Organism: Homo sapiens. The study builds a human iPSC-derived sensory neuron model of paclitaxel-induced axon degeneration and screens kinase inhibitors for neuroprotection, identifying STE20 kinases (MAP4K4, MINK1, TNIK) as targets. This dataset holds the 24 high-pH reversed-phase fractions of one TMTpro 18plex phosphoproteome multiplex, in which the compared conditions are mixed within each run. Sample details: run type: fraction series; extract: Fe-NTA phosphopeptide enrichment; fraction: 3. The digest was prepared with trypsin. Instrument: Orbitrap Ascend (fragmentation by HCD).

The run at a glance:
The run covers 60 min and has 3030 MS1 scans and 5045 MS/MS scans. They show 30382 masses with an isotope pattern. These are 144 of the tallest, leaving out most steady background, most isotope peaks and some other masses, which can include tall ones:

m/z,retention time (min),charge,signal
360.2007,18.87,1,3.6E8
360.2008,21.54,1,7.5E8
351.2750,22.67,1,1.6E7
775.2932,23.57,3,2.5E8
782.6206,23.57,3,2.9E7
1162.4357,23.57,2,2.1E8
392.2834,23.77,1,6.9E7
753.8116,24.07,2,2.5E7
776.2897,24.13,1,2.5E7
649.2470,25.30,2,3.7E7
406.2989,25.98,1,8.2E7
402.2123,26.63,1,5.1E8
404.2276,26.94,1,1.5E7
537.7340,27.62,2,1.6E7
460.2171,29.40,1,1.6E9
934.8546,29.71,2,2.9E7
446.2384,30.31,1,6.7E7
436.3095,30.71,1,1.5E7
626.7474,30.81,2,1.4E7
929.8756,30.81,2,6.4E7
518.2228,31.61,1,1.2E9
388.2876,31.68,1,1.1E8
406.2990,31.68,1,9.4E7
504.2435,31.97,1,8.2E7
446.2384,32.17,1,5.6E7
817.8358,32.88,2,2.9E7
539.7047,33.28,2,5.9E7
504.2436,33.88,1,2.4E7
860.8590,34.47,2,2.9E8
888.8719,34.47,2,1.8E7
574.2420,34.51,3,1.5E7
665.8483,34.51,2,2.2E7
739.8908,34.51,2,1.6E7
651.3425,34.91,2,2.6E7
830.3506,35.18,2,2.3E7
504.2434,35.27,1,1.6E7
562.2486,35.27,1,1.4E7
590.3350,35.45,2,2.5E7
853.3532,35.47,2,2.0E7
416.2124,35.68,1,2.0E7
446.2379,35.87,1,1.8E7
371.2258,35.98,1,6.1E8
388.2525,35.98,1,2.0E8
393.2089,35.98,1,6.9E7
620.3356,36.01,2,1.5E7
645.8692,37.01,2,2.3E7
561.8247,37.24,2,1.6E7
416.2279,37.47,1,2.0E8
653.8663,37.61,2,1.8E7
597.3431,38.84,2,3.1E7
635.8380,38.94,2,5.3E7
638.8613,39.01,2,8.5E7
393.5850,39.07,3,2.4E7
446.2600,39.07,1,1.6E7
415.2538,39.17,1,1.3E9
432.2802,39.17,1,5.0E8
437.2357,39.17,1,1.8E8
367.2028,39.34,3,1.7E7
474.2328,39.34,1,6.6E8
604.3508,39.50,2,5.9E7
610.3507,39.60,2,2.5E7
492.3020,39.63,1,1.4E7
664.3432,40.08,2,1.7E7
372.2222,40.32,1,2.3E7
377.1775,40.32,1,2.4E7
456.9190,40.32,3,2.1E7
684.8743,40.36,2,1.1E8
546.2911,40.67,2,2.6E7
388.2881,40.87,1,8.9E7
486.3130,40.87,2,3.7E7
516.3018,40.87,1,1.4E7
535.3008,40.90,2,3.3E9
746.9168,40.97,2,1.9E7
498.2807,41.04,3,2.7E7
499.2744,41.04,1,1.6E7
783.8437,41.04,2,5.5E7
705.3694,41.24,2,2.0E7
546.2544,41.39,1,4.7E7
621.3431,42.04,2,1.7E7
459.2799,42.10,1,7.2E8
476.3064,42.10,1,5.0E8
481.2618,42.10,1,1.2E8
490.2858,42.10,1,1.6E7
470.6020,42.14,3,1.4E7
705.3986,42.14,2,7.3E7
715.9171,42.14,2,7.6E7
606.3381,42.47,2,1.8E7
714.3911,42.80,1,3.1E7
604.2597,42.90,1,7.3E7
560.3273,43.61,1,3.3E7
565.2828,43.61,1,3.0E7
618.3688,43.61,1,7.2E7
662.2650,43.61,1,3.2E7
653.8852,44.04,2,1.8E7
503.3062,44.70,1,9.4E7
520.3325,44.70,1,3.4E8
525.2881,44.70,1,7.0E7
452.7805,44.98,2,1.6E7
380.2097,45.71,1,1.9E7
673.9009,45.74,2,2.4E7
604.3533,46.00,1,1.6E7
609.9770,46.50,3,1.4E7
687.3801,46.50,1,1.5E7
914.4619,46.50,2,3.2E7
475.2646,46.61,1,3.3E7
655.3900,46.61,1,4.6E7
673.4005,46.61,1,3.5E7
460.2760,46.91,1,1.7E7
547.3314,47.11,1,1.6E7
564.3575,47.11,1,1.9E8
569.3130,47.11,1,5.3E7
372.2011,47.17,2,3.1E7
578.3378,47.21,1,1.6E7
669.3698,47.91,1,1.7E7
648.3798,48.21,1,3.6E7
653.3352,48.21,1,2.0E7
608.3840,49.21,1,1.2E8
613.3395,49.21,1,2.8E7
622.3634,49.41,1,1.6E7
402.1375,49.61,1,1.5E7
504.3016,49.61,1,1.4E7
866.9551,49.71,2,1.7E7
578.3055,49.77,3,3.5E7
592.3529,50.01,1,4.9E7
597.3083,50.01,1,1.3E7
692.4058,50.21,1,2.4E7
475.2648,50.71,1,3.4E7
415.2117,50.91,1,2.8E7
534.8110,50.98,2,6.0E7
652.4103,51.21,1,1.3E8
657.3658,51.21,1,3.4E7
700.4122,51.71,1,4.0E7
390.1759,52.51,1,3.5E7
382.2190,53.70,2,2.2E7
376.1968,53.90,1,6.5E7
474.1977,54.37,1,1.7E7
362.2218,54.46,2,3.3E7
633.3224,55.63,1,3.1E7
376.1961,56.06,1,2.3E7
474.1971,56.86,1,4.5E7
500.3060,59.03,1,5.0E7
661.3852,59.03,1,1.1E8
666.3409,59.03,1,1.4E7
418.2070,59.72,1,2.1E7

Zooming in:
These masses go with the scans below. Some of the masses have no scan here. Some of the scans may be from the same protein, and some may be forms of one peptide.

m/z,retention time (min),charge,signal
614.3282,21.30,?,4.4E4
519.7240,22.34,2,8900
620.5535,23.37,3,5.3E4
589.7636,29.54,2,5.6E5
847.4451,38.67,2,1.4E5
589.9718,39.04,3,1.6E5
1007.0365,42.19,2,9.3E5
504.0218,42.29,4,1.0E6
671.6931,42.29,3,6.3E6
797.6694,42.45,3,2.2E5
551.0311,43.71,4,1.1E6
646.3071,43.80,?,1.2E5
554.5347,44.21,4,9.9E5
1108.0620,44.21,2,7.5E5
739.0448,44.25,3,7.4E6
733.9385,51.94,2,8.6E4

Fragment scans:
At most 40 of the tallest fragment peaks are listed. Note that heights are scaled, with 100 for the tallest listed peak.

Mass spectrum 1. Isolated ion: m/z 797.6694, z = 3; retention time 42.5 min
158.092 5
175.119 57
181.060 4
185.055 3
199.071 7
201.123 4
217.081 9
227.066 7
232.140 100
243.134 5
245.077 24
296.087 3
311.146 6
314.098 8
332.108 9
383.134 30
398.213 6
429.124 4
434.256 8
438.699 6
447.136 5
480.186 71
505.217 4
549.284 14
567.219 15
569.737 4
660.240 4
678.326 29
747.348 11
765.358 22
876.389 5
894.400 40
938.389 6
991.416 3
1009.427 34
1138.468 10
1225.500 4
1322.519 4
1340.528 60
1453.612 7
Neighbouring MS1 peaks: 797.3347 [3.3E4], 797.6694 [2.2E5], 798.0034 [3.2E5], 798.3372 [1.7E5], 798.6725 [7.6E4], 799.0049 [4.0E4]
Best candidate: (tmtpro)-EDESEDESDILEESPC(triox)GR (strong, 90%)
Assignments: 158.092 [y1-NH3], 175.119 [y1], 199.071 [int. ES-H2O], 217.081 [int. ES], 227.066 [int. DE-H2O], 232.140 [y2], 243.134 [int. LE], 245.077 [int. DE], 314.098 [int. DES-H2O], 332.108 [int. DES], 383.134 [y3], 434.256 [b1], 447.136 [int. DESD], 480.186 [y4], 549.284 [b2], 567.219 [y5], 678.326 [b3], 747.348 [b4-H2O], 765.358 [b4], 876.389 [b5-H2O], 894.400 [b5], 938.389 [y8], 991.416 [b6-H2O], 1009.427 [b6], 1138.468 [b7], 1225.500 [b8], 1322.519 [b9-H2O], 1340.528 [b9], 1453.612 [b10]

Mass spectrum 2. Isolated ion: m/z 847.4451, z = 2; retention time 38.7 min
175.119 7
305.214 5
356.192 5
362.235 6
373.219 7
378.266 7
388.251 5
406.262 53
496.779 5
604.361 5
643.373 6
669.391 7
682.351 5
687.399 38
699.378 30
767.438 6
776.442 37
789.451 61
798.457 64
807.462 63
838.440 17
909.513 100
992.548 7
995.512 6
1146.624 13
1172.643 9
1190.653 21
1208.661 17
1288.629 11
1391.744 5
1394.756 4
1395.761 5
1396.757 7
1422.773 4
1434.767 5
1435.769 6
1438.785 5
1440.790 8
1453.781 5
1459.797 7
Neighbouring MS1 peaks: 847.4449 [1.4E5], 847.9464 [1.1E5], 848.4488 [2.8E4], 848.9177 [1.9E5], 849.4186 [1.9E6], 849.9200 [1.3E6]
Best candidate: (tmtpro)-TPTT(ph)PLPQTPTR (very strong, 99%)
Assignments: 175.119 [y1], 305.214 [cleaved tag], 356.192 [y3-NH3], 373.219 [y3], 378.266 [a1], 406.262 [b1], 496.779 [y9-H3PO4++], 604.361 [b3], 682.351 [y6-NH3], 687.399 [b4-H3PO4], 699.378 [y6], 798.457 [precursor-H3PO4++], 838.440 [precursor-H2O++], 909.513 [y8], 992.548 [y9-H3PO4], 995.512 [b6], 1190.653 [y11-H3PO4], 1288.629 [y11]

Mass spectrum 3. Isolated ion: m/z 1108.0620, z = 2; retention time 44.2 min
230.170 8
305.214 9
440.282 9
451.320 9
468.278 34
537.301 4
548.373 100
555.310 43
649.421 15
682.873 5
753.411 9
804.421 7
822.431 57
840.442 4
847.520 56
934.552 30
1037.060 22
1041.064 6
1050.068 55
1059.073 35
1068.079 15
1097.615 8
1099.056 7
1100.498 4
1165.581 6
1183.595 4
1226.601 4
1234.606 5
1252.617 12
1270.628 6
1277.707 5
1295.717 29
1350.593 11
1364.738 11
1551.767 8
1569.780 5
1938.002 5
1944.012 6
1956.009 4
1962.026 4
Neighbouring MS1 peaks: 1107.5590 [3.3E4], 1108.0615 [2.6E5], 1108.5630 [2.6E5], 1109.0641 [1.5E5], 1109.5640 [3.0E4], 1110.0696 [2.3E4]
Best candidate: (tmtpro)-YSPTS(ph)PTYSPTTPK(tmtpro) (very strong, 98%)
Assignments: 305.214 [cleaved tag], 440.282 [a1], 451.320 [y1], 468.278 [b1], 537.301 [b2-H2O], 548.373 [y2], 555.310 [b2], 649.421 [y3], 682.873 [y10-H3PO4++], 753.411 [b4], 822.431 [b5-H3PO4], 847.520 [y5], 934.552 [y6], 1059.073 [precursor-H3PO4++], 1097.615 [y7], 1099.056 [precursor-H2O++], 1100.498 [b7-H2O], 1183.595 [b8-H3PO4], 1270.628 [b9-H3PO4], 1277.707 [y9-H2O], 1295.717 [y9], 1350.593 [b9-H2O], 1364.738 [y10-H3PO4], 1569.780 [b12-H3PO4]

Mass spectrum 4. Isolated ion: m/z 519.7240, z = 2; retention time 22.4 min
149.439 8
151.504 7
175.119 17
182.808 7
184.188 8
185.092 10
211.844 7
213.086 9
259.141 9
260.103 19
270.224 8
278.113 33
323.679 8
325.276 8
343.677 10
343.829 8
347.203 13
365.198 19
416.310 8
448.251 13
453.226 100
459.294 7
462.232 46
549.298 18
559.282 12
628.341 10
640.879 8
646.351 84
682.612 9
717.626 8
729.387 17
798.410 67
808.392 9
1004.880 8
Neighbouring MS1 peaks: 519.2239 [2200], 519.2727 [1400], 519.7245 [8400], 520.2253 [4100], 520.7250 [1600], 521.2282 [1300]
Best candidate: no reliable match

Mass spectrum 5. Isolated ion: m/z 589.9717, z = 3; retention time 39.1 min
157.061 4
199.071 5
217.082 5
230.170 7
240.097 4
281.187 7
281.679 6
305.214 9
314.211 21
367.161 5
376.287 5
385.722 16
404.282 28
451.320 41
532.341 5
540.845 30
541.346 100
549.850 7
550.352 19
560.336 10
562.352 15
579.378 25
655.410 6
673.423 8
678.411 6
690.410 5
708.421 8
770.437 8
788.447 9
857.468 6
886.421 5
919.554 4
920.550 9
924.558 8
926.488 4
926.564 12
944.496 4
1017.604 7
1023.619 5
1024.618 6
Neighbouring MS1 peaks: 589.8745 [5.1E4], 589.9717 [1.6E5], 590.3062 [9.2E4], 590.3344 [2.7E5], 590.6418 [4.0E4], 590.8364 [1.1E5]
Best candidate: (tmtpro)-VSS(ph)IDSSEQK(tmtpro) (weak, 55%); (tmtpro)-VS(ph)SIDSSEQK(tmtpro) (weak, 45%)
Too few site-determining ions to place the modification firmly.
Assignments for the first candidate: 281.679 [y2-NH3++], 305.214 [cleaved tag], 376.287 [a1], 404.282 [b1], 451.320 [y1], 560.336 [b3-H3PO4], 562.352 [y2-NH3], 579.378 [y2], 673.423 [b4-H3PO4], 690.410 [y3-H2O], 708.421 [y3], 788.447 [b5-H3PO4], 886.421 [b5]

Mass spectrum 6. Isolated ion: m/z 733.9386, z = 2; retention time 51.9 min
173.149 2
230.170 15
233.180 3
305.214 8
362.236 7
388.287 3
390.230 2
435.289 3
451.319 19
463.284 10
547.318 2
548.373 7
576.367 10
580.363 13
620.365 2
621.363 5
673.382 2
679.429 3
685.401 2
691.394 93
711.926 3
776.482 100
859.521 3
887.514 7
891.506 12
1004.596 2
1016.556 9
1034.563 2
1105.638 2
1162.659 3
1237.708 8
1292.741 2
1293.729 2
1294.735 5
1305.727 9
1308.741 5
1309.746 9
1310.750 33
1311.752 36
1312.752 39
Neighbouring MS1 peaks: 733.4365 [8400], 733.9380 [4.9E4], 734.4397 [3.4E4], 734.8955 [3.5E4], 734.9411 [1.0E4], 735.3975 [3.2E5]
Best candidate: (tmtpro)-GTLDPVEK(tmtpro) (very strong, 99%)
Assignments: 305.214 [cleaved tag], 362.236 [b1], 435.289 [a2], 451.319 [y1], 463.284 [b2], 548.373 [a3], 576.367 [b3], 580.363 [y2], 673.382 [b4-H2O], 679.429 [y3], 691.394 [b4], 776.482 [y4], 859.521 [a6], 887.514 [b6], 891.506 [y5], 1004.596 [y6], 1016.556 [b7], 1105.638 [y7]

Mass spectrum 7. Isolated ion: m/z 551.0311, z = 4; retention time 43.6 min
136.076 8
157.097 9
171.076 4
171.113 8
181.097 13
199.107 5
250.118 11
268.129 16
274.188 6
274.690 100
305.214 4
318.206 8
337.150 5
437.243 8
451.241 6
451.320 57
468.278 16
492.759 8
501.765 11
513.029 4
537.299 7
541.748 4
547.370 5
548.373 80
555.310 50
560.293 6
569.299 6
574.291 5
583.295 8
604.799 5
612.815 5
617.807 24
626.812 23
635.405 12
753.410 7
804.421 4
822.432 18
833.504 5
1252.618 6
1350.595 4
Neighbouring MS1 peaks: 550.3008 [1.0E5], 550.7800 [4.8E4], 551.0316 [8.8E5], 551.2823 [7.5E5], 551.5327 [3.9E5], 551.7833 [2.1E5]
Best candidate: (tmtpro)-YSPTS(ph)PTYSPTSPK(tmtpro) (moderate, 70%); (tmtpro)-YSPTSPTYS(ph)PTSPK(tmtpro) (very weak, 20%); (tmtpro)-YSPTSPT(ph)YSPTSPK(tmtpro) (very weak, 5%)
Too few site-determining ions to place the modification firmly.
Assignments for the first candidate: 136.076 [Imm-Y], 171.113 [int. PT-CO], 181.097 [int. PT-H2O], 199.107 [int. PT], 274.690 [y2++], 305.214 [cleaved tag], 318.206 [y3++], 451.320 [y1], 468.278 [b1], 537.299 [b2-H2O], 548.373 [y2], 555.310 [b2], 635.405 [y3], 753.410 [b4], 822.432 [b5-H3PO4], 833.504 [y5], 1350.595 [b9-H2O]

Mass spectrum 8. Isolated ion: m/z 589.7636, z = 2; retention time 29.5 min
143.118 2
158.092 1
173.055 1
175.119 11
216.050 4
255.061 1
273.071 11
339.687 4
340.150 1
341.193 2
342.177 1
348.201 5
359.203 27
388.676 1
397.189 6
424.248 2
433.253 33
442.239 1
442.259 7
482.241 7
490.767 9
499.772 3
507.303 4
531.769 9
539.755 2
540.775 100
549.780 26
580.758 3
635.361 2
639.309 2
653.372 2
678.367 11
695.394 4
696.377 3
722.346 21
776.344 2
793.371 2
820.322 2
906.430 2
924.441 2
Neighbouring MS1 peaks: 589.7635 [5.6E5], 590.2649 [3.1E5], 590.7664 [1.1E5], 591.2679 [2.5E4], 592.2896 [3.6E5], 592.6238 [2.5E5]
Best candidate: no confident match

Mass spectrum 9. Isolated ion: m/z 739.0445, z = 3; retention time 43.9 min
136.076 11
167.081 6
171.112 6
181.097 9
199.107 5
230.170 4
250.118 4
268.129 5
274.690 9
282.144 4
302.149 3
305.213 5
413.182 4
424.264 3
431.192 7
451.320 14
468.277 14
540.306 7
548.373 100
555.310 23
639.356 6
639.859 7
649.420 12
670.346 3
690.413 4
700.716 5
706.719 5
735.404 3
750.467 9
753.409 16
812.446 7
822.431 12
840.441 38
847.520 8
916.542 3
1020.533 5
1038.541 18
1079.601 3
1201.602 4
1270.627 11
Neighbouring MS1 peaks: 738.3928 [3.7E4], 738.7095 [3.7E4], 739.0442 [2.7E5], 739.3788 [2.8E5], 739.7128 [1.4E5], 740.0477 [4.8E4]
The same neutral mass as scan 3, at another charge and at about the same time. A modification may sit on another residue here, which would move the fragments between the two sites. Recurring here: that scan's b1, b2, b4, y1, y2, y3 and y5.
Best candidate: (tmtpro)-YSPTSPTYS(ph)PTTPK(tmtpro) (very strong, 99%)
Assignments: 136.076 [Imm-Y], 171.112 [int. PT-CO], 181.097 [int. PT-H2O], 199.107 [int. PT], 274.690 [y2++], 305.213 [cleaved tag], 424.264 [y5++], 451.320 [y1], 468.277 [b1], 540.306 [y7-H3PO4++], 548.373 [y2], 555.310 [b2], 639.356 [y9-H3PO4++], 639.859 [y9-H3PO4++ isotope], 649.420 [y3], 735.404 [b4-H2O], 750.467 [y4], 753.409 [b4], 812.446 [a5], 822.431 [b5-H2O], 840.441 [b5], 847.520 [y5], 916.542 [y6-H3PO4], 1020.533 [b7-H2O], 1038.541 [b7], 1079.601 [y7-H3PO4], 1201.602 [b8], 1270.627 [b9-H3PO4]

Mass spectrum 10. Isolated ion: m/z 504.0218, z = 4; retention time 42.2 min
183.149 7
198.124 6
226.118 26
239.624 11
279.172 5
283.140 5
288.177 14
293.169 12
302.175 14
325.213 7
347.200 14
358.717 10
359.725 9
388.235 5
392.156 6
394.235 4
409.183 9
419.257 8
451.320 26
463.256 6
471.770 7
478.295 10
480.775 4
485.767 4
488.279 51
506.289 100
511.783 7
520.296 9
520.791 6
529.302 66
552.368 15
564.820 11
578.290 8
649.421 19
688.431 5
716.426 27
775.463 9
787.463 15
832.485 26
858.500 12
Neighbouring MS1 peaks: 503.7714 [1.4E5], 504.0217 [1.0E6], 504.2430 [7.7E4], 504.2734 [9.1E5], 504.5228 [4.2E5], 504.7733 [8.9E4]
Best candidate: (tmtpro)-GGSPLAAPQGGS(ph)PTK(tmtpro) (very strong, 99%)
Assignments: 198.124 [int. PQ-CO], 226.118 [int. PQ], 283.140 [int. PQG], 325.213 [y3++], 359.725 [y4-H3PO4++], 388.235 [y5-H3PO4++], 419.257 [b2], 451.320 [y1], 478.295 [a3], 480.775 [y7-H3PO4++], 488.279 [b3-H2O], 506.289 [b3], 529.302 [y8-H3PO4++], 552.368 [y2], 564.820 [y9-H3PO4++], 578.290 [y8++], 649.421 [y3], 688.431 [a5], 716.426 [b5], 775.463 [y5-H3PO4], 787.463 [b6], 832.485 [y6-H3PO4], 858.500 [b7]

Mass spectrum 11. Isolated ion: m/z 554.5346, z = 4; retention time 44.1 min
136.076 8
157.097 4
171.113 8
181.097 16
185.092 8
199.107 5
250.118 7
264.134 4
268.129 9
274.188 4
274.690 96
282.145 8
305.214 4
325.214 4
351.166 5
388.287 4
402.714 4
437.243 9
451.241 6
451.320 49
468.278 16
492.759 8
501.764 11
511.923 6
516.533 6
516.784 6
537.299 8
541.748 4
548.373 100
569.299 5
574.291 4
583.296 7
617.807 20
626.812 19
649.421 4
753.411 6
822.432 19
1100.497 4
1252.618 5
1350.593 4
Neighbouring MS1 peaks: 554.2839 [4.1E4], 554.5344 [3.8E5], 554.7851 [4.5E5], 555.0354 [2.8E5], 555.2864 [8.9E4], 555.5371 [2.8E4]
Same neutral mass as scan 3, at another charge and at about the same time. The peaks in common include scan 3's b1, b4, y1, y2 and y3.
Best candidate: (tmtpro)-YSPTS(ph)PTYSPTTPK(tmtpro) (weak, 55%); (tmtpro)-YSPTSPTYS(ph)PTTPK(tmtpro) (very weak, 20%); (tmtpro)-YS(ph)PTSPTYSPTTPK(tmtpro) (very weak, 5%)
Too few site-determining ions to place the modification firmly.
Assignments for the first candidate: 136.076 [Imm-Y], 157.097 [int. SP-CO], 171.113 [int. PT-CO], 181.097 [int. PT-H2O], 185.092 [int. SP], 199.107 [int. PT], 274.690 [y2++], 305.214 [cleaved tag], 325.214 [y3++], 451.320 [y1], 468.278 [b1], 537.299 [b2-H2O], 548.373 [y2], 649.421 [y3], 753.411 [b4], 822.432 [b5-H3PO4], 1100.497 [b7-H2O], 1350.593 [b9-H2O]

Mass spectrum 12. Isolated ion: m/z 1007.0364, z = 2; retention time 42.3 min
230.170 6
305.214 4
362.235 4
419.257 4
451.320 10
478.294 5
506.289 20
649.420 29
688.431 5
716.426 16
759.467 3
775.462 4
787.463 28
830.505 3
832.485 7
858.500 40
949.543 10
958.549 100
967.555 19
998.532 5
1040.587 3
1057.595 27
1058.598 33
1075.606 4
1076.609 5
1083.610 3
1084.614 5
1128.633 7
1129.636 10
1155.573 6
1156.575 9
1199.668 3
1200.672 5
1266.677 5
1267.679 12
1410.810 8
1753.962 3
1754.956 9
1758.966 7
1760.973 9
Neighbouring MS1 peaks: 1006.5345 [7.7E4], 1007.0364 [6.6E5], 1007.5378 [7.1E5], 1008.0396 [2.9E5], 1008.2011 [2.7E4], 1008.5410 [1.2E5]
Same neutral mass as scan 10, in a different charge state and at about the same time. Recurring here: that scan's b2, b3, b5, b6, b7, y1 and y3.
Best candidate: (tmtpro)-GGSPLAAPQGGS(ph)PTK(tmtpro) (very strong, 99%)
Assignments: 305.214 [cleaved tag], 362.235 [b1], 419.257 [b2], 451.320 [y1], 478.294 [a3], 506.289 [b3], 649.420 [y3], 688.431 [a5], 716.426 [b5], 759.467 [a6], 775.462 [y5-H3PO4], 787.463 [b6], 830.505 [a7], 832.485 [y6-H3PO4], 858.500 [b7], 998.532 [precursor-NH3++], 1057.595 [y8-H3PO4], 1058.598 [y8-H3PO4 isotope], 1083.610 [b9], 1128.633 [y9-H3PO4], 1155.573 [y8], 1199.668 [y10-H3PO4], 1266.677 [b12-H3PO4]

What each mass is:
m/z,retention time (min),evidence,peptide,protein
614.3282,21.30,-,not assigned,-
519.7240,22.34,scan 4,not assigned,-
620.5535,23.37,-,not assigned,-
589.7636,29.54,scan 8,not assigned,-
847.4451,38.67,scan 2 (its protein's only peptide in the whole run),(tmtpro)-TPTT(ph)PLPQTPTR,FRS2 (rests on one peptide)
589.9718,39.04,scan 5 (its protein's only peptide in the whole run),(tmtpro)-VSS(ph)IDSSEQK(tmtpro) (site uncertain),ARHGAP12 (rests on one peptide)
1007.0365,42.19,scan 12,(tmtpro)-GGSPLAAPQGGS(ph)PTK(tmtpro),CTNND2
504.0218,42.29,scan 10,(tmtpro)-GGSPLAAPQGGS(ph)PTK(tmtpro),CTNND2
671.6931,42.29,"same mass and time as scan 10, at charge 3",(tmtpro)-GGSPLAAPQGGS(ph)PTK(tmtpro),CTNND2
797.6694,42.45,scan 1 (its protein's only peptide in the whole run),(tmtpro)-EDESEDESDILEESPC(triox)GR,NRBP2 (rests on one peptide)
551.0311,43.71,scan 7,(tmtpro)-YSPTS(ph)PTYSPTSPK(tmtpro) (site uncertain),POLR2A
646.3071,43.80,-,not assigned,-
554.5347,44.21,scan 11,(tmtpro)-YSPTS(ph)PTYSPTTPK(tmtpro) (uncertain),"POLR2A, if the peptide is right"
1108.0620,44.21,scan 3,(tmtpro)-YSPTS(ph)PTYSPTTPK(tmtpro),POLR2A
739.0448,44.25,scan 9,(tmtpro)-YSPTSPTYS(ph)PTTPK(tmtpro),POLR2A
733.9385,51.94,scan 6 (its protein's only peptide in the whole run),(tmtpro)-GTLDPVEK(tmtpro),HSPA8 (rests on one peptide)

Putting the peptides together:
- Scans 3, 7 and 9: 2 peptides of DNA-directed RNA polymerase II subunit RPB1 (POLR2A, P24928). These scans cover residues 1874-1887 and 1909-1922 of its 1970 residues. Scan 11 may belong here too.